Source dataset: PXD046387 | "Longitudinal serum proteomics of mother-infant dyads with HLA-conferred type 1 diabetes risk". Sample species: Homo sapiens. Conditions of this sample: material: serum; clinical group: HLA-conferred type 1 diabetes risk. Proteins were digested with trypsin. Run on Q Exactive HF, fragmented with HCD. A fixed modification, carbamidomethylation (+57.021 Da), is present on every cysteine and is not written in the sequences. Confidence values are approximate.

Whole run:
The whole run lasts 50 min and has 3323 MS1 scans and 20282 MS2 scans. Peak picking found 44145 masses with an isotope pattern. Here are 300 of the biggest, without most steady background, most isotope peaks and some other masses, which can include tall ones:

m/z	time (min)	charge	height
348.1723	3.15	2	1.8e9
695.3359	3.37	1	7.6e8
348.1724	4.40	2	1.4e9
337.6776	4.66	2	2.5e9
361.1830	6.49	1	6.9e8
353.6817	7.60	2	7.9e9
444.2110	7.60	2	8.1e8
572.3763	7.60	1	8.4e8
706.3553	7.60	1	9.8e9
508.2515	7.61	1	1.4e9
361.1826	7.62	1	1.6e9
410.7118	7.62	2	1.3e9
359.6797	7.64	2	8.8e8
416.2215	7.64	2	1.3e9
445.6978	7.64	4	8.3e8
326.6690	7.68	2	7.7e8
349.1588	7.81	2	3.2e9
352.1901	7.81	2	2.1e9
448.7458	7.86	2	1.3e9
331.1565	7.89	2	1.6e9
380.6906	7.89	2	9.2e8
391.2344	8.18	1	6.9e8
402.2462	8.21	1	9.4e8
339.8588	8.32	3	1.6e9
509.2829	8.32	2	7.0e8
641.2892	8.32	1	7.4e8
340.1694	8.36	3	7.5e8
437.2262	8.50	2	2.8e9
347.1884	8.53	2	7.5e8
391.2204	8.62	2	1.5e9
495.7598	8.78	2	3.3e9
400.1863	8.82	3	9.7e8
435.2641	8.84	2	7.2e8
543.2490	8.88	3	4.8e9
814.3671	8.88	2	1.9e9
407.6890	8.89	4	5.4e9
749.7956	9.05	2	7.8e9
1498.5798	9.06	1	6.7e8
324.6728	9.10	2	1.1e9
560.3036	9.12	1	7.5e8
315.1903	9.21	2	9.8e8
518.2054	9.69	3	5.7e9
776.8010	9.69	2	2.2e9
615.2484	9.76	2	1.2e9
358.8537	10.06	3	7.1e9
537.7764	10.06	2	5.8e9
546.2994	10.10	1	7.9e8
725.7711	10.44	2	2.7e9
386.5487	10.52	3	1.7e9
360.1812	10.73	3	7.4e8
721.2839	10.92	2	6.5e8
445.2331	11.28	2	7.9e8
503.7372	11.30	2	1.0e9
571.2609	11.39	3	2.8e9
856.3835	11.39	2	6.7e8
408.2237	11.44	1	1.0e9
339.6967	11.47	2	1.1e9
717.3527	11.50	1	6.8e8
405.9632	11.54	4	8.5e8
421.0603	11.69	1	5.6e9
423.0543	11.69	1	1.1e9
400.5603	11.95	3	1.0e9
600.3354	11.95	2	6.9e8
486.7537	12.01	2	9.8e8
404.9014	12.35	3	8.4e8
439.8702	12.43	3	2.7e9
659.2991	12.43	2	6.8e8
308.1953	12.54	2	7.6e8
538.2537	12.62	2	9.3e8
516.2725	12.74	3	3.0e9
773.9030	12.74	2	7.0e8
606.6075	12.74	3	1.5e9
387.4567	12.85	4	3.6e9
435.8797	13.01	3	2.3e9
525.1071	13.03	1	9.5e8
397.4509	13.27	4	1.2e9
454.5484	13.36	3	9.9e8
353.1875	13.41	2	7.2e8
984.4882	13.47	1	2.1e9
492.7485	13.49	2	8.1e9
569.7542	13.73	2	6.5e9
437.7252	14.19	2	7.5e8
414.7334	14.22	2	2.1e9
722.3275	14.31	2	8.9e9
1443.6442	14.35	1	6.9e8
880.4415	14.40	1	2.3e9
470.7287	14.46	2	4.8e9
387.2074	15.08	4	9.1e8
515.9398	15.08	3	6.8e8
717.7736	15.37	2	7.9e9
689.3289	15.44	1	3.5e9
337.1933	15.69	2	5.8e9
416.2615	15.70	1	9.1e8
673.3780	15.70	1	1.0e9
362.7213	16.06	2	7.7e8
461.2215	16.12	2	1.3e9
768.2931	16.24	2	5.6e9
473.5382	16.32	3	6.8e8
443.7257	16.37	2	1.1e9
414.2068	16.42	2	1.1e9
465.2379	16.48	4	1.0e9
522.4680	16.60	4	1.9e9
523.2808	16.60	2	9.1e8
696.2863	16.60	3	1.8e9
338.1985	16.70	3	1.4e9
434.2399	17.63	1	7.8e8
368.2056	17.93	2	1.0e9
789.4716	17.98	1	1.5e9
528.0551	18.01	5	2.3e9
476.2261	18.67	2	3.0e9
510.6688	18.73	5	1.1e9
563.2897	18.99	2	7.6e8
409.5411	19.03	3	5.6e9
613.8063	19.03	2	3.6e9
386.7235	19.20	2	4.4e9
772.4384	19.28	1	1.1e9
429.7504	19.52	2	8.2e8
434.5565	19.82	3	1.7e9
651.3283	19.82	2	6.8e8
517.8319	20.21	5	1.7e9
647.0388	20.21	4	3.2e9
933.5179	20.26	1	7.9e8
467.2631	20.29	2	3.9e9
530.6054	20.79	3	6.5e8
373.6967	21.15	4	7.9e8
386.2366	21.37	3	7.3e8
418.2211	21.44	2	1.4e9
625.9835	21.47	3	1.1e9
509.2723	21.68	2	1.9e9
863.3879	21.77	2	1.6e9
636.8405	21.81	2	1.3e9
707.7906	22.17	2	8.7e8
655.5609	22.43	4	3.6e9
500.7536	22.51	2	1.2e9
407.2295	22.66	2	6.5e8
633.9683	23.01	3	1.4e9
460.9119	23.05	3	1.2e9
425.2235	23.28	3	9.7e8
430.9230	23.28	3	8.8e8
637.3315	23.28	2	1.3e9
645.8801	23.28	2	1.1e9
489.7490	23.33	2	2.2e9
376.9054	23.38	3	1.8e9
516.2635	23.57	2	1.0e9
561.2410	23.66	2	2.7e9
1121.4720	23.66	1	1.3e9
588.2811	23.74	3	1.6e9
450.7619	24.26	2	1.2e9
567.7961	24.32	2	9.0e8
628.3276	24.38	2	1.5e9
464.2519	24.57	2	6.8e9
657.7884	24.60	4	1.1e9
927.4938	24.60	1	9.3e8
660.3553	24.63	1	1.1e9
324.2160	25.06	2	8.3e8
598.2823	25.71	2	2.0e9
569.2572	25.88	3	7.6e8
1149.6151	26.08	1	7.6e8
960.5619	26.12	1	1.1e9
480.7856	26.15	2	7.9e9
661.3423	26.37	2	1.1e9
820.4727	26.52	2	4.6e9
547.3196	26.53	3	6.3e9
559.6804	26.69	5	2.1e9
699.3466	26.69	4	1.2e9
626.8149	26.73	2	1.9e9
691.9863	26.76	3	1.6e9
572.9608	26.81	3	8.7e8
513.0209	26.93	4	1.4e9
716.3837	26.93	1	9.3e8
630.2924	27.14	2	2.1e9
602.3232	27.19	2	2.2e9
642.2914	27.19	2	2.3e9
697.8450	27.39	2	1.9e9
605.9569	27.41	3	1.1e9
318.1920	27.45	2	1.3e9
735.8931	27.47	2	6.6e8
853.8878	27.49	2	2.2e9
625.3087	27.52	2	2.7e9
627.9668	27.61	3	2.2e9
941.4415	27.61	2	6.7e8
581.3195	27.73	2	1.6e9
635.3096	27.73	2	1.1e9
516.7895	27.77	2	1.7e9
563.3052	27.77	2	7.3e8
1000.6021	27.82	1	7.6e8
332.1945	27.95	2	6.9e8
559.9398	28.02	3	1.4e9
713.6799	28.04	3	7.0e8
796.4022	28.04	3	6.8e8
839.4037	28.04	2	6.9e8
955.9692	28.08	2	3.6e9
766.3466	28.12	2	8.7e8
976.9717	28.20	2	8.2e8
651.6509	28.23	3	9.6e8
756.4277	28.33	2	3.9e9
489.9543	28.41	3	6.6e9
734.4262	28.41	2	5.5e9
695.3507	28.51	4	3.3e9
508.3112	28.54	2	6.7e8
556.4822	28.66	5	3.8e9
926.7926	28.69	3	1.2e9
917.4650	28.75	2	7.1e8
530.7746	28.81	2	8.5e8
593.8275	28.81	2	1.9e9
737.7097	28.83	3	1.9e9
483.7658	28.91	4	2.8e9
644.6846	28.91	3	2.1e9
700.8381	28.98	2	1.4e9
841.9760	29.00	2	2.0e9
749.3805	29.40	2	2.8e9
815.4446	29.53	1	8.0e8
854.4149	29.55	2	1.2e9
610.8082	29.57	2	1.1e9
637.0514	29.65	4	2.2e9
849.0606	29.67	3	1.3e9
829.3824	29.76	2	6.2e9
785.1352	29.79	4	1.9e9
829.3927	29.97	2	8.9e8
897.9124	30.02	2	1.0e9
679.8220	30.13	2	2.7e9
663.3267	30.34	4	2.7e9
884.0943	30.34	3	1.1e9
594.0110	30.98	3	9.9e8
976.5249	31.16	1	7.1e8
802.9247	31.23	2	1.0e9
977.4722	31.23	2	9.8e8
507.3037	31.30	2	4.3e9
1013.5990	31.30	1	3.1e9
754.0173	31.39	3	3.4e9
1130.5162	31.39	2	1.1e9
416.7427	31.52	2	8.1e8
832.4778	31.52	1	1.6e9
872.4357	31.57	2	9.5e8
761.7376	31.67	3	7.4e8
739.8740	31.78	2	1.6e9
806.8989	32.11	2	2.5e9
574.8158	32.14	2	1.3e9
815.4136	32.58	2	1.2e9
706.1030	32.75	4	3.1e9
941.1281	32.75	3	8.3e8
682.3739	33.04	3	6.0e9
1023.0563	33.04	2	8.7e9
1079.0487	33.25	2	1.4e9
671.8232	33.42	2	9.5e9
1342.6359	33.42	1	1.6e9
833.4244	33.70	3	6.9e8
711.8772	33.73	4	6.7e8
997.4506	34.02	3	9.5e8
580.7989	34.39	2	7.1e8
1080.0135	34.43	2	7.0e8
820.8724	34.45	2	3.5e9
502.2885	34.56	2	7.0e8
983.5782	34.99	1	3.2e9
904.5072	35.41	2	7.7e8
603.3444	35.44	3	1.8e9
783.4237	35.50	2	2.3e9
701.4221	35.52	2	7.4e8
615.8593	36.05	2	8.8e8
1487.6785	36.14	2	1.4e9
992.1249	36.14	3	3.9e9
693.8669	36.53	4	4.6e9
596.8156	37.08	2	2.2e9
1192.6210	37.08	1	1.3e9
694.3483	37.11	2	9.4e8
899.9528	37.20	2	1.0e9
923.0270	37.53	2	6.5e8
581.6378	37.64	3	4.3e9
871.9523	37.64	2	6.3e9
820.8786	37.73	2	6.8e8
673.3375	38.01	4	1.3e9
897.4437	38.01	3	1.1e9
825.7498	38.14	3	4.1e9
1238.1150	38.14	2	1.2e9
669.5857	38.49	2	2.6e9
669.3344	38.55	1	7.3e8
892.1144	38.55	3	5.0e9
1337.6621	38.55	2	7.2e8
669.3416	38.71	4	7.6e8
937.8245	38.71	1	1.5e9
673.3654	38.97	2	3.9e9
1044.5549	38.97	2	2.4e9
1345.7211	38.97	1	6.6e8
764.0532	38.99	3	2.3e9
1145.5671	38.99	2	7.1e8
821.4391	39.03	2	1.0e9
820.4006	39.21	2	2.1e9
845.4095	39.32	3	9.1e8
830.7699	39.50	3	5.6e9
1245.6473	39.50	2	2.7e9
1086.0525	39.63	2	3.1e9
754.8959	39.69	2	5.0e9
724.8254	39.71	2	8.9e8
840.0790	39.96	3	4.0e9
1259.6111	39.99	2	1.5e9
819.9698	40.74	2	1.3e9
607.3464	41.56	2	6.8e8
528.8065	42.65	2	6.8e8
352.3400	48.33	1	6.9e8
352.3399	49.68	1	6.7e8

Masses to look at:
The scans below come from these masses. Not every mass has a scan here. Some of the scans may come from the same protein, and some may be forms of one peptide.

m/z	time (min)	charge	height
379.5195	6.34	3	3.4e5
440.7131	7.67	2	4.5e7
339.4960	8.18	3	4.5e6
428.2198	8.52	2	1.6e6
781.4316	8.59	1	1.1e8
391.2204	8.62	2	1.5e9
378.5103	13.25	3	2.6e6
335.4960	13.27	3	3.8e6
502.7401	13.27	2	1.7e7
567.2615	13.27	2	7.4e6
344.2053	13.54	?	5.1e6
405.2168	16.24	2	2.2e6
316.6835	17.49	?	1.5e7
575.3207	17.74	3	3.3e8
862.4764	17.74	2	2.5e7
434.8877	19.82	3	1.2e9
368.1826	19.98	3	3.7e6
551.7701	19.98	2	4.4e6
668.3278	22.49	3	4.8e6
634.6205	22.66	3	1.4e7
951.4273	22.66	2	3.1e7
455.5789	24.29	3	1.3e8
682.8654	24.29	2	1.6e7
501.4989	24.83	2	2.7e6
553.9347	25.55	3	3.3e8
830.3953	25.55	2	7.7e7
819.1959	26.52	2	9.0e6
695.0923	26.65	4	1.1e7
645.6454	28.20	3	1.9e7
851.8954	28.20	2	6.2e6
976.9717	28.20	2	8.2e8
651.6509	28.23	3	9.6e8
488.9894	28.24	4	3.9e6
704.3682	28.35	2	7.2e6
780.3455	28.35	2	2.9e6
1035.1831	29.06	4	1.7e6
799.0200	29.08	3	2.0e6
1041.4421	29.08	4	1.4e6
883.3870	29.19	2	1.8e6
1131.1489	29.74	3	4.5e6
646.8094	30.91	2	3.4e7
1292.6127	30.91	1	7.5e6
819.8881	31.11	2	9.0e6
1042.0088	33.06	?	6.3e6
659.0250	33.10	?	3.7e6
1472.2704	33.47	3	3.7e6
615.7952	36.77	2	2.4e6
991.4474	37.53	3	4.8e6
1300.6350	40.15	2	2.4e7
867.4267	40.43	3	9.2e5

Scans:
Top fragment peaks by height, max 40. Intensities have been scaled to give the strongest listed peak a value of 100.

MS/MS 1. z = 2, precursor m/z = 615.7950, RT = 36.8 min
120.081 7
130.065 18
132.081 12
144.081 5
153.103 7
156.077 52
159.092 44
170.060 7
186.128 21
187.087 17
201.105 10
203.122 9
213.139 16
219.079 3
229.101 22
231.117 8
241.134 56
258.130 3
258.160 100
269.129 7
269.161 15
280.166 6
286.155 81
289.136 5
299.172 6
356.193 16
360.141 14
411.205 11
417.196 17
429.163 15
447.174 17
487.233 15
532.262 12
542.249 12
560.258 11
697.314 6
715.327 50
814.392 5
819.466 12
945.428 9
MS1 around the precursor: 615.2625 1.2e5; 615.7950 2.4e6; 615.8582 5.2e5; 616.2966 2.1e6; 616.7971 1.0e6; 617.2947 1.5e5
Fragment ions:
y_1: 156.077
imm. W: 159.092
PM-CO internal: 201.105
VM-CO internal: 203.122
MS internal: 219.079
PM internal: 229.101
VM internal: 231.117
a_2: 258.160
y_2: 269.161
b_2: 286.155
y_3: 356.193
PMM internal: 360.141
b_3: 417.196
PMMS internal: 447.174
y_4: 487.233
PMMSL internal: 560.258
y_6-H2O: 697.314
y_6: 715.327
y_7: 814.392
y_8: 945.428
Putative peptide: WVMVPMMSLH
Confidence: near certain
Close rivals: none
From: Alpha-1-antichymotrypsin (SERPINA3, P01011)

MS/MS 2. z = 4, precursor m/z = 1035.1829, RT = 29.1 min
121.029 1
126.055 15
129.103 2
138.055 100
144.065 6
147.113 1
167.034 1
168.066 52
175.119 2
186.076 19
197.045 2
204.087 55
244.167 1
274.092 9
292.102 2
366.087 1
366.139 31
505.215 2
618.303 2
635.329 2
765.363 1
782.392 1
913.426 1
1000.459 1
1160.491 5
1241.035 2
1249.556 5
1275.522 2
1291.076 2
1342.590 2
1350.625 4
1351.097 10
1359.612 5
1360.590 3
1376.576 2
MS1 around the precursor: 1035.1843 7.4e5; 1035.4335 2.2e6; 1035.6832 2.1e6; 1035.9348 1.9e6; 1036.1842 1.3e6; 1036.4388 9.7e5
Fragment ions: none made
Putative peptide: unknown

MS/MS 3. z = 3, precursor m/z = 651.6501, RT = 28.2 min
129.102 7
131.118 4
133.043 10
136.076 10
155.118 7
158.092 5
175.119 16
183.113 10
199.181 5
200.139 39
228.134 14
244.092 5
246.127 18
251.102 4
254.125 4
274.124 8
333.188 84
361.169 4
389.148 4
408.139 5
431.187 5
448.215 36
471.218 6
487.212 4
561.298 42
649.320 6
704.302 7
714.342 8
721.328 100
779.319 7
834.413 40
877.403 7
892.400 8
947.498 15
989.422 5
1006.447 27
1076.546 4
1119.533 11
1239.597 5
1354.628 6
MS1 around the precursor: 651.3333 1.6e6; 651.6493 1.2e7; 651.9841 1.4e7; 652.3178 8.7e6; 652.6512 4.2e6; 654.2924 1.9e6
Fragment ions:
imm. C(cam): 133.043
imm. Y: 136.076
y_1-NH3: 158.092
y_1: 175.119
a_2: 200.139
b_2: 228.134
NE internal: 244.092
LC-CO internal: 246.127
LC internal: 274.124
y_3: 333.188
y_6²⁺: 361.169
CLD internal: 389.148
DYE internal: 408.139
y_4-NH3: 431.187
y_4: 448.215
b_4: 471.218
NEKD internal: 487.212
y_5: 561.298
y_6-NH3: 704.302
b_6: 714.342
y_6: 721.328
y_7: 834.413
b_7: 877.403
y_8: 947.498
b_8-NH3: 989.422
b_8: 1006.447
y_9: 1076.546
b_9: 1119.533
y_10: 1239.597
y_11: 1354.628
Putative peptide: NLNEKDYELLCLDGTR
Confidence: near certain
Close rivals: none
From: Serotransferrin (TF, P02787)

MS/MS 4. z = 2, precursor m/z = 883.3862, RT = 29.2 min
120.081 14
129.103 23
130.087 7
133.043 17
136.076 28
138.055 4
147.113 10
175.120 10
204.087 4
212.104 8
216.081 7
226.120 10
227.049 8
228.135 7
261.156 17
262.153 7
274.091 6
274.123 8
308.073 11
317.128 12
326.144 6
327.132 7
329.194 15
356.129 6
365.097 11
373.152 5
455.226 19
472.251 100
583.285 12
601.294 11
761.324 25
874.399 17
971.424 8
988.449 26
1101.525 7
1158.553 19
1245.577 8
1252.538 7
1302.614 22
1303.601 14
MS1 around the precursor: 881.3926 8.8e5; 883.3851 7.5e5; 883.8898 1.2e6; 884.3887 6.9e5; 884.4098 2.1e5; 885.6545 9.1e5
Fragment ions:
a_1: 129.103
y_1-NH3: 130.087
imm. C(cam): 133.043
y_1: 147.113
PN internal: 212.104
LN internal: 228.135
y_2: 261.156
LC internal: 274.123
CM[Oxidation] internal: 308.073
b_2: 317.128
PNN internal: 326.144
CM[Oxidation]G internal: 365.097
y_4-NH3: 455.226
y_4: 472.251
y_5-H2O: 583.285
y_5: 601.294
y_6: 761.324
y_7: 874.399
y_8-NH3: 971.424
y_8: 988.449
y_9: 1101.525
y_10: 1158.553
y_11: 1245.577
y_12: 1302.614
Putative peptide: [Carbamyl]-LCM[Oxidation]GSGLNLCEPNNK
Confidence: very likely
Close rivals: none
From: Serotransferrin (TF, P02787)

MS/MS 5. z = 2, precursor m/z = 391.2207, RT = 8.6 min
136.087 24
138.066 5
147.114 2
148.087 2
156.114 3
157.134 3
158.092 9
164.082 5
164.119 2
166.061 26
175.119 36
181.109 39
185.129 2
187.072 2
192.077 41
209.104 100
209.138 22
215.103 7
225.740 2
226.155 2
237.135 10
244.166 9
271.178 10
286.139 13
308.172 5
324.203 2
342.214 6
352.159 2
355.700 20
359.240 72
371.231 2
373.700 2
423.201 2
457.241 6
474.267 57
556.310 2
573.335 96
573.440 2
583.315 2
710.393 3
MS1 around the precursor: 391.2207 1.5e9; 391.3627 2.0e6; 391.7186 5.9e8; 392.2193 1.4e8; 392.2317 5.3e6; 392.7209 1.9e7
Fragment ions:
AL-CO internal: 157.134
y_1-NH3: 158.092
y_1: 175.119
a_2: 181.109
AL internal: 185.129
DA internal: 187.072
b_2: 209.104
HV-CO internal: 209.138
VD internal: 215.103
HV internal: 237.135
y_2-NH3: 271.178
VDA internal: 286.139
b_3: 308.172
y_3-NH3: 342.214
HVD internal: 352.159
y_6²⁺: 355.700
y_3: 359.240
b_4: 423.201
y_4-NH3: 457.241
y_4: 474.267
y_5-NH3: 556.310
y_5: 573.335
y_6: 710.393
Putative peptide: AHVDALR
Confidence: near certain
Close rivals: none
From: Apolipoprotein A-I (APOA1, P02647)

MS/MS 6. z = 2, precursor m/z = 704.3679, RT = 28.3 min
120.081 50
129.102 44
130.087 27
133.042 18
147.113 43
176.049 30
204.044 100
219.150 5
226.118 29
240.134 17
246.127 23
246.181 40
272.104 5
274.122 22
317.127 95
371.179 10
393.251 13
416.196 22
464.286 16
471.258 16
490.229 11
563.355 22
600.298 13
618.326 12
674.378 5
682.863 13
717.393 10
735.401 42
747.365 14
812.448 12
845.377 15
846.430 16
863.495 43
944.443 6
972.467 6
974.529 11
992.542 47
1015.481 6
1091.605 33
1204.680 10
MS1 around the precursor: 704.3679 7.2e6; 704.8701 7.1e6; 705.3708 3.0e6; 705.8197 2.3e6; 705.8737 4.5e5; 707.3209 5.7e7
Fragment ions:
imm. F: 120.081
y_1-H2O: 129.102
y_1-NH3: 130.087
imm. C(cam): 133.042
y_1: 147.113
a_1: 176.049
b_1: 204.044
y_2: 246.181
b_2: 317.127
y_3: 393.251
b_3: 416.196
y_4: 464.286
y_5: 563.355
y_7-H2O: 717.393
y_7: 735.401
b_7: 845.377
y_8: 863.495
b_8: 944.443
y_9-H2O: 974.529
y_9: 992.542
b_9: 1015.481
y_10: 1091.605
y_11: 1204.680
Putative peptide: [Carbamyl]-CLVEKGDVAFVK
Confidence: very likely
Close rivals: none
From: Serotransferrin (TF, P02787)

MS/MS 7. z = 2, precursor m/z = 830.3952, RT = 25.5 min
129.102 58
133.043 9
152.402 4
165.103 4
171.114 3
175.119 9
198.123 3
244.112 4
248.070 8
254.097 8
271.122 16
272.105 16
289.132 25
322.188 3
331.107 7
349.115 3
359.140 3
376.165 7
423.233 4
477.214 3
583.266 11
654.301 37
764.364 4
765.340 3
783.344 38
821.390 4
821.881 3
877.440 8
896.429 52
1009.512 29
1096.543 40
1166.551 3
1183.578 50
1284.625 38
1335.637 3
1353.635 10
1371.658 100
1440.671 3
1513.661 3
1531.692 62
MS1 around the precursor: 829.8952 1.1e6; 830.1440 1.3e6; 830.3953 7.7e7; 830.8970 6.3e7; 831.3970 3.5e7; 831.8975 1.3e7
Fragment ions:
imm. C(cam): 133.043
y_1: 175.119
CS internal: 248.070
b_2-H2O: 271.122
b_2-NH3: 272.105
b_2: 289.132
y_2: 322.188
CST-H2O internal: 331.107
CST internal: 349.115
b_3-NH3: 359.140
b_3: 376.165
y_3: 423.233
b_4: 477.214
y_4: 583.266
y_5: 654.301
b_7: 764.364
y_6-H2O: 765.340
y_6: 783.344
prec-H2O²⁺: 821.390
prec-NH3²⁺: 821.881
b_8: 877.440
y_7: 896.429
y_8: 1009.512
y_9: 1096.543
y_10-NH3: 1166.551
y_10: 1183.578
y_11: 1284.625
y_12-H2O: 1353.635
y_12: 1371.658
y_13-H2O: 1513.661
y_13: 1531.692
Putative peptide: KCSTSSLLEACTFR
Confidence: near certain
Close rivals: none
From: Serotransferrin (TF, P02787)

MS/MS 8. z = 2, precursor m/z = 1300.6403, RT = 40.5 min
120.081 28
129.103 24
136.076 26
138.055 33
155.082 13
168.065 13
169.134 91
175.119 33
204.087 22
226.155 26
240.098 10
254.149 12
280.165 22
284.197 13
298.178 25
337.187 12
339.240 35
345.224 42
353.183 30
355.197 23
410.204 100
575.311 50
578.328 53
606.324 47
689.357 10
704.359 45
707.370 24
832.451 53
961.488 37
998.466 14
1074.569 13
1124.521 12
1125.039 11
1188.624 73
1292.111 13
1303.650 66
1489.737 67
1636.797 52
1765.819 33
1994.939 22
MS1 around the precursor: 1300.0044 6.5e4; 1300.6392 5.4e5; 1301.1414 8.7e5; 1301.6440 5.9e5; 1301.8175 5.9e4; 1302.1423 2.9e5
Fragment ions:
imm. F: 120.081
GP internal: 155.082
y_1: 175.119
b_2: 240.098
GPV internal: 254.149
PVT-H2O internal: 280.165
PVT internal: 298.178
y_3: 345.224
b_3: 353.183
GPVT internal: 355.197
b_4: 410.204
y_5: 575.311
a_6: 578.328
b_6: 606.324
b_7-H2O: 689.357
y_6: 704.359
b_7: 707.370
y_7: 832.451
y_8: 961.488
y_9: 1074.569
y_10: 1188.624
prec-NH3²⁺: 1292.111
y_11: 1303.650
y_12: 1489.737
y_13: 1636.797
y_14: 1765.819
y_16: 1994.939
Putative peptide: [Glu->pyro-Glu]-EQLGPVTQEFWDNLEKETEGLR
Confidence: likely
Close rivals: none
From: Apolipoprotein A-I (APOA1, P02647), if the peptide is right

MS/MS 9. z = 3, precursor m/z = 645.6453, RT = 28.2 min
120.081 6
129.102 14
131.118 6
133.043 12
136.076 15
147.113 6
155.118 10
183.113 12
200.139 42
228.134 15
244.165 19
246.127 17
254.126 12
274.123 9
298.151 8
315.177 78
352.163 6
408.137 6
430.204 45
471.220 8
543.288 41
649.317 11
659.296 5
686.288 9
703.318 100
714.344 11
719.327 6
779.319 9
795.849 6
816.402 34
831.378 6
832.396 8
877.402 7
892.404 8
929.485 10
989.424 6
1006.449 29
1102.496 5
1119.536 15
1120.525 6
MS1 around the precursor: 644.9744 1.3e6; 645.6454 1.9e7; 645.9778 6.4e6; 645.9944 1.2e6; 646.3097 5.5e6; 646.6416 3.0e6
Compared with scan 3, this peptide measures about 18.01 Da lighter. Shared peaks include that scan's b_2, b_4, b_6, b_7, b_8 and b_9. Shifted by that mass, divided by the ion's charge: that scan's y_3 to 315.177, y_4 to 430.204, y_5 to 543.288, y_6 to 703.318, y_6²⁺ to 352.163.
Fragment ions:
imm. C(cam): 133.043
imm. Y: 136.076
a_2: 200.139
b_2: 228.134
LC-CO internal: 246.127
LC internal: 274.123
y_3-NH3: 298.151
y_3: 315.177
y_6²⁺: 352.163
DYE internal: 408.137
y_4: 430.204
b_4: 471.220
y_5: 543.288
y_6-NH3: 686.288
y_6: 703.318
b_6: 714.344
y_7: 816.402
b_7: 877.402
y_8: 929.485
b_8-NH3: 989.424
b_8: 1006.449
b_9-NH3: 1102.496
b_9: 1119.536
Putative peptide: NLNEKDYELLCLDGT[Dehydrated]R
Confidence: very likely
Close rivals: none
From: Serotransferrin (TF, P02787)

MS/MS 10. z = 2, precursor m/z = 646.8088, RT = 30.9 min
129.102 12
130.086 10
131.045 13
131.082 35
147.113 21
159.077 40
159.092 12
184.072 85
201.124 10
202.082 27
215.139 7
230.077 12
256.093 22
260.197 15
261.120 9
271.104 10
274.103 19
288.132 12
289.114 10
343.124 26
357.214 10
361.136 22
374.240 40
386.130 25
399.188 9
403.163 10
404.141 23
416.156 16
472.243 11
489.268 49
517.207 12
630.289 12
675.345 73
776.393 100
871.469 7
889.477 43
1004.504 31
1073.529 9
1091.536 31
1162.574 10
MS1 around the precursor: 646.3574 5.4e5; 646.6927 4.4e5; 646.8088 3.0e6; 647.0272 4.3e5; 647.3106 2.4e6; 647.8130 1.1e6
Fragment ions:
y_1-H2O: 129.102
y_1-NH3: 130.086
b_1: 131.045
AS-CO internal: 131.082
y_1: 147.113
AS internal: 159.077
imm. W: 159.092
b_2-H2O: 184.072
b_2: 202.082
LT internal: 215.139
DN internal: 230.077
ASD-H2O internal: 256.093
y_2: 260.197
a_3: 261.120
b_3-H2O: 271.104
ASD internal: 274.103
TW internal: 288.132
b_3: 289.114
y_3-NH3: 357.214
y_3: 374.240
b_4-H2O: 386.130
TWD internal: 403.163
b_4: 404.141
WDN internal: 416.156
y_4-NH3: 472.243
y_4: 489.268
TWDN internal: 517.207
y_5: 675.345
y_6: 776.393
y_7-H2O: 871.469
y_7: 889.477
y_8: 1004.504
y_9-H2O: 1073.529
y_9: 1091.536
y_10: 1162.574
Putative peptide: [Carbamyl]-SASDLTWDNLK
Confidence: very likely
Close rivals: none
From: Serotransferrin (TF, P02787)

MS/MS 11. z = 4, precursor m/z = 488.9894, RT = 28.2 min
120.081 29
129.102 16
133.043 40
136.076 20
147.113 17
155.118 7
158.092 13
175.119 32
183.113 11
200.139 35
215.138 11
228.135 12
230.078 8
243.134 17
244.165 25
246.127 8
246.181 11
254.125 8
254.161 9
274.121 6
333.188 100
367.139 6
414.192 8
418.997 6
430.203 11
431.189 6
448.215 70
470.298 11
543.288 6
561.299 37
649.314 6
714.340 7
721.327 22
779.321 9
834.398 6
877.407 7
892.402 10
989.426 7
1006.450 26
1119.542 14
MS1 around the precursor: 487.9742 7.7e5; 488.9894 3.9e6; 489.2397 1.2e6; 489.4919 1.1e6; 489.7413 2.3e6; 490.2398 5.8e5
Same neutral mass as scan 3, in a different charge state and at about the same time. Recurring here: that scan's b_7, b_8, b_9, y_1, y_3, y_4, y_5 and y_6.
Fragment ions:
imm. C(cam): 133.043
imm. Y: 136.076
y_1-NH3: 158.092
y_1: 175.119
a_2: 200.139
EL-CO internal: 215.138
b_2: 228.135
EL internal: 243.134
LC-CO internal: 246.127
LC internal: 274.121
y_3: 333.188
y_4-H2O: 430.203
y_4-NH3: 431.189
y_4: 448.215
y_5-H2O: 543.288
y_5: 561.299
b_6: 714.340
y_6: 721.327
b_7: 877.407
b_8-NH3: 989.426
b_8: 1006.450
b_9: 1119.542
Putative peptide: NLNEKDYELLCLDGTR
Confidence: near certain
Close rivals: none
From: Serotransferrin (TF, P02787)

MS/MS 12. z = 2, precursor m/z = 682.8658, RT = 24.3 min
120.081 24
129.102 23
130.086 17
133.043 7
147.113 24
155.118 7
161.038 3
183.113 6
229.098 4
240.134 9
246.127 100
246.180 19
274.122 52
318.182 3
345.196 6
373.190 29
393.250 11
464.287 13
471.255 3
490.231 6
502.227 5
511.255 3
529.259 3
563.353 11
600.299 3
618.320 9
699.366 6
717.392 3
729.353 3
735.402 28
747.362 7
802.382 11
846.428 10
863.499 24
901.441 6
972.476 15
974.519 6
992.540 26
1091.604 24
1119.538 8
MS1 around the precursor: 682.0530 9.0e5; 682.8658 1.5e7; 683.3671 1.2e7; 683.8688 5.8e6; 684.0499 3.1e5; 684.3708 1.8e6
Relative to scan 6, this peptide measures about 43.00 Da lighter. Shared peaks include scan 6's y_2, y_3, y_4, y_5, y_7, y_8, y_9 and y_10. Shifted by that mass: that scan's b_2 to 274.122, b_3 to 373.190, b_7 to 802.382, b_8 to 901.441, b_9 to 972.476.
Fragment ions:
imm. F: 120.081
y_1-H2O: 129.102
y_1-NH3: 130.086
a_1: 133.043
y_1: 147.113
a_2: 246.127
y_2: 246.180
b_2: 274.122
VAF internal: 318.182
a_3: 345.196
b_3: 373.190
y_3: 393.250
y_4: 464.287
b_4: 502.227
y_5: 563.353
y_7-H2O: 717.392
y_7: 735.402
b_7: 802.382
y_8: 863.499
b_8: 901.441
b_9: 972.476
y_9-H2O: 974.519
y_9: 992.540
y_10: 1091.604
b_10: 1119.538
Putative peptide: CLVEKGDVAFVK
Confidence: near certain
Close rivals: none
From: Serotransferrin (TF, P02787)

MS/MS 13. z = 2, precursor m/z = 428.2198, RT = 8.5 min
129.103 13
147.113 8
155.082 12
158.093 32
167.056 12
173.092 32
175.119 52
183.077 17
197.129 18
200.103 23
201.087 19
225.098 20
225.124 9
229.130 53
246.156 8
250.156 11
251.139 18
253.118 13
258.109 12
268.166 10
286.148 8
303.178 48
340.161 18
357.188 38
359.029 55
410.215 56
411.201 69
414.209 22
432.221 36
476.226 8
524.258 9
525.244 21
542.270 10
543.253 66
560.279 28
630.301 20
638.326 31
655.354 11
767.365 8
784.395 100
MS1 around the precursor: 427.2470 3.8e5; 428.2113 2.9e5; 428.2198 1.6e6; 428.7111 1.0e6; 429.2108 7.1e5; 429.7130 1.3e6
Fragment ions:
a_2: 155.082
y_1-NH3: 158.093
y_1: 175.119
b_2: 183.077
E[Dehydrated]L-CO internal: 197.129
E[Dehydrated]L internal: 225.124
y_2-NH3: 229.130
y_2: 246.156
QE internal: 258.109
a_3: 268.166
y_3-NH3: 286.148
y_3: 303.178
y_4-H2O: 414.209
y_4: 432.221
y_5-H2O: 542.270
y_5-NH3: 543.253
y_5: 560.279
y_6-H2O: 655.354
y_7-NH3: 767.365
y_7: 784.395
Putative peptide: AE[Dehydrated]LQEGAR
Confidence: long shot
Close rivals: AELQE[Dehydrated]GAR [long shot]
Same sequence; the site is what is uncertain.
From: Apolipoprotein A-I (APOA1, P02647), if the peptide is right

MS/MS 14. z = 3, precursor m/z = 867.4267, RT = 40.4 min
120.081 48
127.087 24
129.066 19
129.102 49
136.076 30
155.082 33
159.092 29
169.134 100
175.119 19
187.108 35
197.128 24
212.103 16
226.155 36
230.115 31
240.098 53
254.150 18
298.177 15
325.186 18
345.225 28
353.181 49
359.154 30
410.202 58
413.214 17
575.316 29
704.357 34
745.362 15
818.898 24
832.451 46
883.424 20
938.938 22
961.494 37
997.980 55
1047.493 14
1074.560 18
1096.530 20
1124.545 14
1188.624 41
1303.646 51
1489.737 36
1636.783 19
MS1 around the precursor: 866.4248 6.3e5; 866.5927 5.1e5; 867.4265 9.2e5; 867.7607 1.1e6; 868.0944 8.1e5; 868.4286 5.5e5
Fragment ions:
imm. F: 120.081
GP-CO internal: 127.087
GP internal: 155.082
imm. W: 159.092
PV-CO internal: 169.134
y_1: 175.119
PV internal: 197.128
a_2: 212.103
TQ internal: 230.115
b_2: 240.098
GPV internal: 254.150
PVT internal: 298.177
a_3: 325.186
y_3: 345.225
b_3: 353.181
TQE internal: 359.154
b_4: 410.202
y_5: 575.316
y_6: 704.357
y_12²⁺: 745.362
y_13²⁺: 818.898
y_7: 832.451
y_14²⁺: 883.424
y_15-NH3²⁺: 938.938
y_8: 961.494
y_16²⁺: 997.980
y_17²⁺: 1047.493
y_9: 1074.560
y_19²⁺: 1124.545
y_10: 1188.624
y_11: 1303.646
y_12: 1489.737
y_13: 1636.783
Putative peptide: [Glu->pyro-Glu]-EQLGPVTQEFWDNLEKETEGLR
Confidence: likely
Close rivals: none
From: Apolipoprotein A-I (APOA1, P02647), if the peptide is right

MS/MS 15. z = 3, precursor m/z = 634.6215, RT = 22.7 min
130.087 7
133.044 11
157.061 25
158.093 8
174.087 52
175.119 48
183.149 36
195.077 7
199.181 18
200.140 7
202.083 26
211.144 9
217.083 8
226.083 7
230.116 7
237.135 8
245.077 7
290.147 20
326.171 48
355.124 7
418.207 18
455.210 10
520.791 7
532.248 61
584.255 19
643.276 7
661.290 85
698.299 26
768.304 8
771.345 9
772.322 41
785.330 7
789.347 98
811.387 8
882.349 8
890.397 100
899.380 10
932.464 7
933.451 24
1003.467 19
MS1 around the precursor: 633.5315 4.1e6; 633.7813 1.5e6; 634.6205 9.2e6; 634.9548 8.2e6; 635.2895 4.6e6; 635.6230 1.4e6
Fragment ions:
y_1-NH3: 158.093
a_2: 174.087
y_1: 175.119
PL-CO internal: 183.149
b_2: 202.083
PL internal: 211.144
DE-CO internal: 217.083
TQ internal: 230.116
DE internal: 245.077
y_2: 290.147
PLD internal: 326.171
y_3: 418.207
y_4: 532.248
PLDEE internal: 584.255
y_5-H2O: 643.276
y_5: 661.290
PLDEEN internal: 698.299
b_7-NH3: 768.304
y_6-H2O: 771.345
y_6-NH3: 772.322
b_7: 785.330
y_6: 789.347
b_8-NH3: 882.349
y_7: 890.397
b_8: 899.380
y_8: 1003.467
Putative peptide: NSPLDEENLTQENQDR
Confidence: near certain
Close rivals: none
From: Alpha-1-antichymotrypsin (SERPINA3, P01011)

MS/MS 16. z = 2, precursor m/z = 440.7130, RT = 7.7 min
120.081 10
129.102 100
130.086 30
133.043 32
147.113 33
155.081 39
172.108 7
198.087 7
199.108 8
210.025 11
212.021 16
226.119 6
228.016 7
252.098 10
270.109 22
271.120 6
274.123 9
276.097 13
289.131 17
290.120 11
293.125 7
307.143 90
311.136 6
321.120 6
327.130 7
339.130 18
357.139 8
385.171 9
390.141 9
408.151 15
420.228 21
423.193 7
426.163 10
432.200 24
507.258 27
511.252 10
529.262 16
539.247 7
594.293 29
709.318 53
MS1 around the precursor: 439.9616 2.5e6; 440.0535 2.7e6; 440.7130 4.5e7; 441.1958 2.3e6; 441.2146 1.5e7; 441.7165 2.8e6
Fragment ions:
y_1-H2O: 129.102
y_1-NH3: 130.086
imm. C(cam): 133.043
y_1: 147.113
b_1: 172.108
b_2-NH3: 270.109
LC internal: 274.123
y_2-H2O: 289.131
y_2-NH3: 290.120
y_2: 307.143
b_3-NH3: 357.139
y_3: 420.228
prec-NH3²⁺: 432.200
y_4: 507.258
y_5: 594.293
y_6: 709.318
Putative peptide: [Carbamyl]-KDSSLCK
Confidence: very likely
Close rivals: none
From: Serotransferrin (TF, P02787)

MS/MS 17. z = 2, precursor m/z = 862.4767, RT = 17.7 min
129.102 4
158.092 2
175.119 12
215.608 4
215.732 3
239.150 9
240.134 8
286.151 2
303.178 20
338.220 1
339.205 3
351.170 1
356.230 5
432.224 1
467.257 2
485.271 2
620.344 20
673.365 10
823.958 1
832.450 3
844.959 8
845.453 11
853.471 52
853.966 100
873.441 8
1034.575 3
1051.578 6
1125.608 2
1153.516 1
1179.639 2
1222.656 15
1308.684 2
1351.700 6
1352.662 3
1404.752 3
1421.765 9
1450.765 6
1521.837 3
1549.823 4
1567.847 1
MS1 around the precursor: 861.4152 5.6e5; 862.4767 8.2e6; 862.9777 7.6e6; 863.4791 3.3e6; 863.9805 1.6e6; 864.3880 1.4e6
Fragment ions:
y_1-NH3: 158.092
y_1: 175.119
b_2-H2O: 239.150
b_2-NH3: 240.134
y_3-NH3: 286.151
y_3: 303.178
b_3-H2O: 338.220
b_3-NH3: 339.205
b_3: 356.230
y_4: 432.224
b_4-H2O: 467.257
b_4: 485.271
y_11²⁺: 620.344
y_6: 673.365
prec-H2O²⁺: 853.471
prec-NH3²⁺: 853.966
y_8: 873.441
b_9-NH3: 1034.575
b_9: 1051.578
y_10-NH3: 1125.608
y_11-NH3: 1222.656
y_12-NH3: 1351.700
b_12-NH3: 1404.752
b_12: 1421.765
y_13-NH3: 1450.765
a_14: 1521.837
b_14: 1549.823
Putative peptide: QKVEPLRAELQEGAR
Confidence: near certain
Close rivals: none
From: Apolipoprotein A-I (APOA1, P02647)

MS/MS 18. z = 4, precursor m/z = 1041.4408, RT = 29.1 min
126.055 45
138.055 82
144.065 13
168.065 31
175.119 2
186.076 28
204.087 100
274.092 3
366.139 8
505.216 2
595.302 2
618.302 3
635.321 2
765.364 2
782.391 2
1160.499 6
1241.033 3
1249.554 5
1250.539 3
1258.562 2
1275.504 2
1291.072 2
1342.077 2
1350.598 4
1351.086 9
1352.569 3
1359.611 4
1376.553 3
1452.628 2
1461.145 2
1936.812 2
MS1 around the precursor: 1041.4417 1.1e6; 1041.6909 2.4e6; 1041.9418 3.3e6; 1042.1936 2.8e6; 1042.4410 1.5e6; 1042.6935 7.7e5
Fragment ions:
oxonium HexNAc fragment: 138.055
oxonium HexNAc fragment: 144.065
oxonium HexNAc-2H2O: 168.065
y_1: 175.119
oxonium HexNAc-H2O: 186.076
oxonium HexNAc: 204.087
oxonium HexHexNAc: 366.139
b_4-NH3: 505.216
y_4: 595.302
b_5-NH3: 618.302
b_5: 635.321
b_6-NH3: 765.364
b_6: 782.391
y_9: 1160.499
y_10: 1275.504
Y1²⁺: 1359.611
y_11: 1376.553
Y2²⁺: 1461.145
Putative peptide: QQQHLFGSNVTDCSGNFCLFR with an N-glycan of about 1648 Da, composition not settled
Confidence: very likely
Close rivals: none
From: Serotransferrin (TF, P02787)

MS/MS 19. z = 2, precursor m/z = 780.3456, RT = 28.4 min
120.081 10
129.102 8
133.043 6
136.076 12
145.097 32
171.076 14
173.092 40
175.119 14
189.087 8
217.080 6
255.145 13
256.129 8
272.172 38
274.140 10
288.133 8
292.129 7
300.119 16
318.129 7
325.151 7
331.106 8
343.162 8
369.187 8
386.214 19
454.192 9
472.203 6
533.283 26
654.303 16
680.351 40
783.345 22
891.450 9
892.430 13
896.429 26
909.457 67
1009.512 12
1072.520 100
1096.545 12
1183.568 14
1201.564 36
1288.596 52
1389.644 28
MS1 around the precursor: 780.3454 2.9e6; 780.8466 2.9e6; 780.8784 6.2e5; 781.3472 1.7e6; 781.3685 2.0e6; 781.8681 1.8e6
Fragment ions:
imm. F: 120.081
a_1: 133.043
y_1: 175.119
y_5: 654.303
y_6: 783.345
y_7: 896.429
y_8: 1009.512
y_9: 1096.545
y_10: 1183.568
Putative peptide: CS[Formyl]TSSLLEACTFR
Confidence: long shot
Close rivals: CST[Formyl]SSLLEACTFR [long shot]; CSTS[Formyl]SLLEACTFR [long shot]; [Formyl]-CSTSSLLEACTFR [long shot]
Same sequence; the site is what is uncertain.
From: Serotransferrin (TF, P02787)

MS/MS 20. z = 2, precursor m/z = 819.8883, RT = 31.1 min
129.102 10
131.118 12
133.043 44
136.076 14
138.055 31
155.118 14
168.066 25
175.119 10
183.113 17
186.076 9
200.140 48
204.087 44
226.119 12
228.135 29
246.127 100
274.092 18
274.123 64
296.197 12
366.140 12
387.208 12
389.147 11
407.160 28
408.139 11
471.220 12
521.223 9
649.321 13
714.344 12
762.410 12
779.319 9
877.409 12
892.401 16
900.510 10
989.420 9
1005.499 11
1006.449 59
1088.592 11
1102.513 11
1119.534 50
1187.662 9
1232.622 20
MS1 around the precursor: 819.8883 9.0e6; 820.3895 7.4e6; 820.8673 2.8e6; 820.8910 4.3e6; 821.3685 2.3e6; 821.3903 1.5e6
Against scan 3, the neutral mass is about 314.17 Da lighter. Recurring here: that scan's b_2, b_4, b_6, b_7, b_8 and b_9. Moved by the same mass: scan 3's y_6 to 407.160 (y_3 here).
Fragment ions:
imm. C(cam): 133.043
imm. Y: 136.076
a_2: 200.140
b_2: 228.135
LLC internal: 387.208
y_3-H2O: 389.147
y_3: 407.160
DYE internal: 408.139
b_4: 471.220
DYEL internal: 521.223
b_6: 714.344
b_7: 877.409
b_8-NH3: 989.420
b_8: 1006.449
b_9-NH3: 1102.513
b_9: 1119.534
b_10: 1232.622
Putative peptide: NLNEKDYELLCLD
Confidence: near certain
Close rivals: none
From: Serotransferrin (TF, P02787)

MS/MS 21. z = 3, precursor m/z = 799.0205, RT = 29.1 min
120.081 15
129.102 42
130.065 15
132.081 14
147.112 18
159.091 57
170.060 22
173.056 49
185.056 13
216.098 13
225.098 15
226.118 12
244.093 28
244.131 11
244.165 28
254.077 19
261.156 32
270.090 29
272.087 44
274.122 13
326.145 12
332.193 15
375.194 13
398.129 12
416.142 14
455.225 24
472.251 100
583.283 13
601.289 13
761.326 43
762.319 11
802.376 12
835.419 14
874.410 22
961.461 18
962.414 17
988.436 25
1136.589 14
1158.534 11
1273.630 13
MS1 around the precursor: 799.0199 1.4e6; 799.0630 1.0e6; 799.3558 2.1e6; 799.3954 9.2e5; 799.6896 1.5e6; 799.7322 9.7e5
Relative to scan 4, the neutral mass is about 629.28 Da heavier. The peaks in common include that scan's y_1, y_2, y_4, y_5, y_6, y_7, y_8 and y_10.
Fragment ions:
y_1-H2O: 129.102
y_1: 147.112
b_2: 185.056
a_3: 244.093
y_2-NH3: 244.131
b_3-H2O: 254.077
y_2: 261.156
b_3: 272.087
LC internal: 274.122
PNN internal: 326.145
y_3: 375.194
y_4-NH3: 455.225
y_4: 472.251
y_5-H2O: 583.283
y_5: 601.289
y_6: 761.326
y_7: 874.410
b_17²⁺: 962.414
y_8: 988.436
y_10: 1158.534
Putative peptide: D[Dehydrated]SSLCKLCM[Oxidation]GSGLNLCEPNNK
Confidence: toss-up
Close rivals: DS[Dehydrated]SLCKLCM[Oxidation]GSGLNLCEPNNK [long shot]; DSS[Dehydrated]LCKLCM[Oxidation]GSGLNLCEPNNK [long shot]
Same sequence; the site is what is uncertain.
From: Serotransferrin (TF, P02787)

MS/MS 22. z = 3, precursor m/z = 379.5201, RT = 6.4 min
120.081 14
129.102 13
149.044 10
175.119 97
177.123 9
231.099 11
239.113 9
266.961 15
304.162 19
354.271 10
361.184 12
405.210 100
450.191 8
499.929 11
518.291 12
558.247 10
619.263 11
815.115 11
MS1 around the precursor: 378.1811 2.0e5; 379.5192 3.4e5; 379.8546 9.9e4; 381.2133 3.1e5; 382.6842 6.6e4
Fragment ions:
y_1: 175.119
TE internal: 231.099
b_2: 239.113
y_2: 304.162
y_3: 405.210
y_4: 518.291
b_6: 619.263
Putative peptide: THHDGAITER
Confidence: near certain
Close rivals: none
From: Complement factor D (CFD, P00746)

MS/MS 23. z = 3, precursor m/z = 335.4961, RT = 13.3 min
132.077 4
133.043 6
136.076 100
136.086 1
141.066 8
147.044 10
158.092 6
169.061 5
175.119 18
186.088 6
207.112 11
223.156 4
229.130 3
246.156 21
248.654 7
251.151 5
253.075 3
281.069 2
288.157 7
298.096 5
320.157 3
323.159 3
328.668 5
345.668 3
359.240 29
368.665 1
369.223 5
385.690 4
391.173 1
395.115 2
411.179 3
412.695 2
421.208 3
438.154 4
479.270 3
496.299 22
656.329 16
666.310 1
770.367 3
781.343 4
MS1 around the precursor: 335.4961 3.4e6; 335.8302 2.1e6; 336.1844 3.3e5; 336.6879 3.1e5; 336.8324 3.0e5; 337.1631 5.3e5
Fragment ions:
imm. C(cam): 133.043
imm. Y: 136.076
y_1-NH3: 158.092
y_1: 175.119
AN internal: 186.088
a_2: 207.112
HL-CO internal: 223.156
y_2-NH3: 229.130
y_2: 246.156
y_4²⁺: 248.654
HL internal: 251.151
CH internal: 298.096
y_5-NH3²⁺: 320.157
y_5²⁺: 328.668
y_3: 359.240
y_6²⁺: 385.690
CHL internal: 411.179
y_7-NH3²⁺: 412.695
y_7²⁺: 421.208
y_4-NH3: 479.270
y_4: 496.299
y_5: 656.329
y_6: 770.367
Putative peptide: YANCHLAR
Confidence: near certain
Close rivals: none
From: Serotransferrin (TF, P02787)

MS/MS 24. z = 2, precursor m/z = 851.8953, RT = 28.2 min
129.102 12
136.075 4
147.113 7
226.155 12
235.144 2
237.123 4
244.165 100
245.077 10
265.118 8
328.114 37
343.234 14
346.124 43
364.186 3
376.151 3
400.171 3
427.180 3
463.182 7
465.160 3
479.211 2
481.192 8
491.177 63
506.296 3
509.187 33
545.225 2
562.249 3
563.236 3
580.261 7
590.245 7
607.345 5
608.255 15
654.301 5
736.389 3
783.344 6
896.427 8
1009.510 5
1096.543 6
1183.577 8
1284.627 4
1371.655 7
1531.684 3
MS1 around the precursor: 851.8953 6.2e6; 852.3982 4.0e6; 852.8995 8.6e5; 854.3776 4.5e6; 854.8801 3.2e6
Fragment ions:
y_5: 654.301
y_6: 783.344
y_7: 896.427
y_8: 1009.510
y_9: 1096.543
y_10: 1183.577
y_11: 1284.627
y_12: 1371.655
y_13: 1531.684
Putative peptide: [Carbamyl]-KCSTSSLLEACTFR
Confidence: long shot
Close rivals: K[Carbamyl]CSTSSLLEACTFR [long shot]
Same sequence; the site is what is uncertain.
From: Serotransferrin (TF, P02787), if the peptide is right

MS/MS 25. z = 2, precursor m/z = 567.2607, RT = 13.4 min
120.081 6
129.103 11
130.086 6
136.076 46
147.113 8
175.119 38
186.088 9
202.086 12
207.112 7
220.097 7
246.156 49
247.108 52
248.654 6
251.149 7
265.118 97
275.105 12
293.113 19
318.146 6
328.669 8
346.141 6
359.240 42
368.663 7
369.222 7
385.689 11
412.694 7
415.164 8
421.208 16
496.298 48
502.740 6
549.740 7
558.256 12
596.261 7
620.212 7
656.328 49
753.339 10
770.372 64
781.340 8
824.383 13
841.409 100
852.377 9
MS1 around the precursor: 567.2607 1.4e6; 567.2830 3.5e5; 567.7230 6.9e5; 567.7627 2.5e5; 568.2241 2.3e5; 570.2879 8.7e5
Compared with scan 23, this peptide measures about 129.04 Da heavier. The two peak together, so the shorter may have broken off the longer in the ion source. Shared peaks include that scan's y_3, y_4, y_4²⁺, y_5, y_5²⁺, y_6, y_6²⁺ and y_7²⁺.
Fragment ions:
imm. Y: 136.076
y_1: 175.119
AN internal: 186.088
y_2: 246.156
y_4²⁺: 248.654
HL internal: 251.149
a_2: 265.118
b_2-H2O: 275.105
b_2: 293.113
y_5²⁺: 328.669
b_3-H2O: 346.141
y_3: 359.240
y_6²⁺: 385.689
y_7-NH3²⁺: 412.694
y_7²⁺: 421.208
y_4: 496.298
y_8²⁺: 502.740
prec-H2O²⁺: 558.256
b_5-H2O: 620.212
y_5: 656.328
y_6-NH3: 753.339
y_6: 770.372
y_7-NH3: 824.383
y_7: 841.409
Putative peptide: EYANCHLAR
Confidence: near certain
Close rivals: none
From: Serotransferrin (TF, P02787)

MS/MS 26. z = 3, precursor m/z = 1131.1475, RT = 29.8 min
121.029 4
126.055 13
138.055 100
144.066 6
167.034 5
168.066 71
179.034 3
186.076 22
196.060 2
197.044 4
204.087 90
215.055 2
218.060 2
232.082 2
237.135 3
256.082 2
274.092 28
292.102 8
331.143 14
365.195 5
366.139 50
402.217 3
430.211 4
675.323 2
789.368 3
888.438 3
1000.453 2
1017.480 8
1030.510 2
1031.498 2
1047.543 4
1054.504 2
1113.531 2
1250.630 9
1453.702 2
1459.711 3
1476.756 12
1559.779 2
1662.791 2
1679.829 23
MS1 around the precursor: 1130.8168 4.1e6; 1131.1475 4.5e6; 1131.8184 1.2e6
Fragment ions:
oxonium HexNAc fragment: 138.055
oxonium HexNAc fragment: 144.066
oxonium HexNAc-2H2O: 168.066
oxonium HexNAc-H2O: 186.076
oxonium HexNAc: 204.087
b_2: 218.060
oxonium NeuAc-H2O: 274.092
oxonium NeuAc: 292.102
b_3: 331.143
oxonium HexHexNAc: 366.139
a_4: 402.217
b_4: 430.211
y_9-NH3: 1030.510
y_9: 1047.543
Y0: 1476.756
Y1: 1679.829
Putative peptide: CGLVPVLAENYN[Glycan:HexNAc4Hex5NeuAc1]K selected as M+1
Confidence: very likely
Close rivals: none
From: Serotransferrin (TF, P02787)

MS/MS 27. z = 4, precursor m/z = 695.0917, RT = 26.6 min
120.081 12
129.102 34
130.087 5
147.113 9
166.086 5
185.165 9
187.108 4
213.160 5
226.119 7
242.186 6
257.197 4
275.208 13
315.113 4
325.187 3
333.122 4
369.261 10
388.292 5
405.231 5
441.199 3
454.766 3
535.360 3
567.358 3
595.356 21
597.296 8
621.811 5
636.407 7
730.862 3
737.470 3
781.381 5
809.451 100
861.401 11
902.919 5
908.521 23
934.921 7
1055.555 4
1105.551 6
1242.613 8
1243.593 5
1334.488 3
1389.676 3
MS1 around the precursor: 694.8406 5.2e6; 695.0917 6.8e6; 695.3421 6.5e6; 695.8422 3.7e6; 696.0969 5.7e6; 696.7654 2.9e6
Fragment ions:
imm. F: 120.081
y_1-H2O: 129.102
y_1-NH3: 130.087
y_1: 147.113
y_2-NH3: 187.108
y_7²⁺: 405.231
y_8²⁺: 454.766
y_7: 809.451
y_8: 908.521
b_17²⁺: 934.921
Putative peptide: FASACM[Oxidation]NSRTNGTIHFGVKDKPHGK selected as M+1
Confidence: long shot
Close rivals: LVVEMGGRCEFEEVQGFLDQVAHK [long shot]
More than one peptide fits the precursor and some of the fragments.
From: Sterile alpha motif domain-containing protein 9 (SAMD9, Q5K651), if the peptide is right

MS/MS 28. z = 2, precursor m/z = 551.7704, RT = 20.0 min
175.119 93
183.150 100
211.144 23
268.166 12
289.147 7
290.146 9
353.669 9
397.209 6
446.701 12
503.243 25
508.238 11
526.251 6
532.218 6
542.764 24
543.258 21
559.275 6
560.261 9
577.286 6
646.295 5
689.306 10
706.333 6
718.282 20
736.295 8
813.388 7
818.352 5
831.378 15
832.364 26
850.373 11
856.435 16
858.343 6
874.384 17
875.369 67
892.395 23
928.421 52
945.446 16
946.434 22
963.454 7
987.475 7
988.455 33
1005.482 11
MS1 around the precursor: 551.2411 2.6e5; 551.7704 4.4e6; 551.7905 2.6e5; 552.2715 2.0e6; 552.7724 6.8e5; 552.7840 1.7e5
Fragment ions:
y_1: 175.119
a_2: 183.150
b_2: 211.144
b_3: 268.166
y_4²⁺: 289.147
y_2: 290.146
y_5²⁺: 353.669
b_4: 397.209
y_7²⁺: 446.701
y_8²⁺: 503.243
b_5-H2O: 508.238
b_5: 526.251
EMRD internal: 532.218
prec-H2O²⁺: 542.764
prec-NH3²⁺: 543.258
y_4-H2O: 559.275
y_4-NH3: 560.261
y_4: 577.286
y_5-NH3: 689.306
y_5: 706.333
b_7: 813.388
y_6-NH3: 818.352
y_7-H2O: 874.384
y_7-NH3: 875.369
y_7: 892.395
b_8: 928.421
y_8-H2O: 987.475
y_8-NH3: 988.455
y_8: 1005.482
Putative peptide: PLGEEMRDR
Confidence: near certain
Close rivals: none
From: Apolipoprotein A-I (APOA1, P02647)

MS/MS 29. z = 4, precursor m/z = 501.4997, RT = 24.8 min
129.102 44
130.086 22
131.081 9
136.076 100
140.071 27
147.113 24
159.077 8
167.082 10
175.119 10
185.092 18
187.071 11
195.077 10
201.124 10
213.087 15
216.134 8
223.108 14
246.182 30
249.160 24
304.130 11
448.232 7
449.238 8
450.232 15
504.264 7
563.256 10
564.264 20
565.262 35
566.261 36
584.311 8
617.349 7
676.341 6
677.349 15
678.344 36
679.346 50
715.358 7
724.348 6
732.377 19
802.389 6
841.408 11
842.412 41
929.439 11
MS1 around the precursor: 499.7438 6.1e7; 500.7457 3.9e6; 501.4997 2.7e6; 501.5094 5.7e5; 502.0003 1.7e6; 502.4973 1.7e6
Fragment ions:
y_1-H2O: 129.102
y_1-NH3: 130.086
y_1: 147.113
a_2: 185.092
b_2-H2O: 195.077
b_2: 213.087
y_2: 246.182
y_4: 504.264
b_10-H2O²⁺: 563.256
y_5: 617.349
y_6: 732.377
Putative peptide: ET[Dehydrated]EGLRQEMSKDLEEVK
Confidence: long shot
Close rivals: E[Dehydrated]TEGLRQEMSKDLEEVK [long shot]
Same sequence; the site is what is uncertain.
From: Apolipoprotein A-I (APOA1, P02647), if the peptide is right

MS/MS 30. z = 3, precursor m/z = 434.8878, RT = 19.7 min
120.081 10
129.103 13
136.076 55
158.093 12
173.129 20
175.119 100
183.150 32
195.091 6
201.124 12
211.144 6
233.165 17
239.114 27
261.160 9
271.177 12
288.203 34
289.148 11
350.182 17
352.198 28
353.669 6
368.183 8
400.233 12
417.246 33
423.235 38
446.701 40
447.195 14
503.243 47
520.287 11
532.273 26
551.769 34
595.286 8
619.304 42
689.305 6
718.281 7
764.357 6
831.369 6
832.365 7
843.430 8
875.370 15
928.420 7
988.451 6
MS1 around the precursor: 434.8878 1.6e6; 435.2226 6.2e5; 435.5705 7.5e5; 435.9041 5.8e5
Against scan 28, the neutral mass is about 200.12 Da heavier. Shared peaks include that scan's y_1, y_4²⁺, y_5²⁺, y_7²⁺ and y_8²⁺.
Fragment ions:
y_1-NH3: 158.093
a_2: 173.129
y_1: 175.119
b_2: 201.124
y_4²⁺: 289.148
y_5²⁺: 353.669
y_9³⁺: 368.183
y_7²⁺: 446.701
y_8²⁺: 503.243
y_9²⁺: 551.769
y_10²⁺: 595.286
y_5-NH3: 689.305
y_7-NH3: 875.370
y_8-NH3: 988.451
Putative peptide: LSPLGEEMRDR
Confidence: near certain
Close rivals: none
From: Apolipoprotein A-I (APOA1, P02647)
Probably mixed in: THLAPYSDELR [z=3] - b_2 239.114, y_2 288.203, b_3 352.198, y_3 417.246, b_4 423.235, b_5 520.287, y_4 532.273, y_5 619.304

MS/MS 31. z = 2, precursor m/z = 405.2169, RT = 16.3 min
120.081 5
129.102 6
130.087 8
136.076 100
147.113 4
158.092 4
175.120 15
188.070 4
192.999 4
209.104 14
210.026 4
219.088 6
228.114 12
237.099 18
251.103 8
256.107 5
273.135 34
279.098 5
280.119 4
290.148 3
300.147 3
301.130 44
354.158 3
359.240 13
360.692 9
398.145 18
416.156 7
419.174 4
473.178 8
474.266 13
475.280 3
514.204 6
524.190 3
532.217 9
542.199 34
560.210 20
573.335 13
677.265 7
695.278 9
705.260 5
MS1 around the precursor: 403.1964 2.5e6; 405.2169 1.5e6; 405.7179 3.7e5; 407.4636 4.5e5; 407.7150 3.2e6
Against scan 5, the neutral mass is about 27.99 Da heavier. The peaks in common include scan 5's y_1, y_3, y_4 and y_5. Shifted by that mass: that scan's b_2 to 237.099.
Fragment ions:
y_1-NH3: 158.092
y_1: 175.120
a_2: 209.104
b_2-H2O: 219.088
b_2: 237.099
y_3: 359.240
y_4: 474.266
y_5: 573.335
Putative peptide: [Formyl]-AHVDALR
Confidence: very likely
Close rivals: none
From: Apolipoprotein A-I (APOA1, P02647)

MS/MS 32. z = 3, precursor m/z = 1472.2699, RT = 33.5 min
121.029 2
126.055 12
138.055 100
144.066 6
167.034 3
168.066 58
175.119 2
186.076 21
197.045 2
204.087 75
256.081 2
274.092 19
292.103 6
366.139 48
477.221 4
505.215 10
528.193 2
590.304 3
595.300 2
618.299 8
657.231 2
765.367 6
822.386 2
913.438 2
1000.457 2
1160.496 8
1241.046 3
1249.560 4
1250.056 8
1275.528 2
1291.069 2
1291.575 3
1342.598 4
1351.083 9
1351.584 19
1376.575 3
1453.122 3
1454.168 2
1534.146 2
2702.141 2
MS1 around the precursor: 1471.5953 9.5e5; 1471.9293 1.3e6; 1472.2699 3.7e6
Fragment ions: none made
Putative peptide: not identified

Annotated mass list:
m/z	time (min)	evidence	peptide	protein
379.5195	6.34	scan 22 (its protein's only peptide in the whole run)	THHDGAITER	CFD (rests on one peptide)
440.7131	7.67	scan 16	[Carbamyl]-KDSSLCK	TF
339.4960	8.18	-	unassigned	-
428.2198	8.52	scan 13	AE[Dehydrated]LQEGAR (only a guess)	APOA1, if the peptide is right
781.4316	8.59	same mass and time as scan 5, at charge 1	AHVDALR	APOA1
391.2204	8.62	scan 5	AHVDALR	APOA1
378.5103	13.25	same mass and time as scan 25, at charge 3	EYANCHLAR	TF
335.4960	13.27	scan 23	YANCHLAR	TF
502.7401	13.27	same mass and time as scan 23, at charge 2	YANCHLAR	TF
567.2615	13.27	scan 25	EYANCHLAR	TF
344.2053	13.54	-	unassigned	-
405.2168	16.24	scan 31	[Formyl]-AHVDALR	APOA1
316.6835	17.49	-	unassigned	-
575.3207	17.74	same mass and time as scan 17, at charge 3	QKVEPLRAELQEGAR	APOA1
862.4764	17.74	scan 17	QKVEPLRAELQEGAR	APOA1
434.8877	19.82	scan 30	LSPLGEEMRDR	APOA1
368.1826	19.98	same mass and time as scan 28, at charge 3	PLGEEMRDR	APOA1
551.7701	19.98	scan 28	PLGEEMRDR	APOA1
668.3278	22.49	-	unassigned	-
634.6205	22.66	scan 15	NSPLDEENLTQENQDR	SERPINA3
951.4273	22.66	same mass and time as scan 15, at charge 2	NSPLDEENLTQENQDR	SERPINA3
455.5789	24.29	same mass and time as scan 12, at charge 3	CLVEKGDVAFVK	TF
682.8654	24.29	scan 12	CLVEKGDVAFVK	TF
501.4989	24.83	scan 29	ET[Dehydrated]EGLRQEMSKDLEEVK (only a guess)	APOA1, if the peptide is right
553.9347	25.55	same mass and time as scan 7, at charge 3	KCSTSSLLEACTFR	TF
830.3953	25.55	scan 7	KCSTSSLLEACTFR	TF
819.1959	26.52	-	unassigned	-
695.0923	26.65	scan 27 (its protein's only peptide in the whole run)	FASACM[Oxidation]NSRTNGTIHFGVKDKPHGK selected as M+1 (only a guess)	SAMD9, if the peptide is right (rests on one peptide)
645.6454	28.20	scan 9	NLNEKDYELLCLDGT[Dehydrated]R	TF
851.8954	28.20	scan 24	[Carbamyl]-KCSTSSLLEACTFR (only a guess)	TF, if the peptide is right
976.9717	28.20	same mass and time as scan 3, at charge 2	NLNEKDYELLCLDGTR	TF
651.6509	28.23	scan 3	NLNEKDYELLCLDGTR	TF
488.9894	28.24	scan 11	NLNEKDYELLCLDGTR	TF
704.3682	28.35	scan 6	[Carbamyl]-CLVEKGDVAFVK	TF
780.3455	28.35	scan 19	CS[Formyl]TSSLLEACTFR (site uncertain)	TF
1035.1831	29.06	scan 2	unassigned	-
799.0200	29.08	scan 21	D[Dehydrated]SSLCKLCM[Oxidation]GSGLNLCEPNNK (site uncertain)	TF
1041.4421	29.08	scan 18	QQQHLFGSNVTDCSGNFCLFR with an N-glycan of about 1648 Da, composition not settled	TF
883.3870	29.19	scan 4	[Carbamyl]-LCM[Oxidation]GSGLNLCEPNNK	TF
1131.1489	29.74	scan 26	CGLVPVLAENYN[Glycan:HexNAc4Hex5NeuAc1]K selected as M+1	TF
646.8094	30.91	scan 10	[Carbamyl]-SASDLTWDNLK	TF
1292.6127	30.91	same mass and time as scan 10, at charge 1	[Carbamyl]-SASDLTWDNLK	TF
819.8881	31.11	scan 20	NLNEKDYELLCLD	TF
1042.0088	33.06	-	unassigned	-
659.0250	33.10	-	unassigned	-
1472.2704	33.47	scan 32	unassigned	-
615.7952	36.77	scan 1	WVMVPMMSLH	SERPINA3
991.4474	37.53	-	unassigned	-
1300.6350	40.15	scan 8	[Glu->pyro-Glu]-EQLGPVTQEFWDNLEKETEGLR (uncertain)	APOA1, if the peptide is right
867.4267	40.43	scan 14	[Glu->pyro-Glu]-EQLGPVTQEFWDNLEKETEGLR (uncertain)	APOA1, if the peptide is right

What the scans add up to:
- Scans 1 and 15: 2 peptides of Alpha-1-antichymotrypsin (SERPINA3, P01011). These scans cover residues 26-41 and 238-247 of its 423 residues.
- Scans 3, 4, 6, 7, 9, 10, 11, 12, 16, 18, 19, 20, 21, 23, 25 and 26: 13 peptides of Serotransferrin (TF, P02787). These scans cover residues 421-433, 454-464, 509-530, 542-553, 572-587, 592-600, 622-642 and 683-696 of its 698 residues. Scan 24 may belong here too.
- Scans 5, 17, 28, 30 and 31: 4 peptides of Apolipoprotein A-I (APOA1, P02647). These scans cover residues 141-155, 165-175 and 178-184 of its 267 residues. Scans 8, 13, 14 and 29 may belong here too.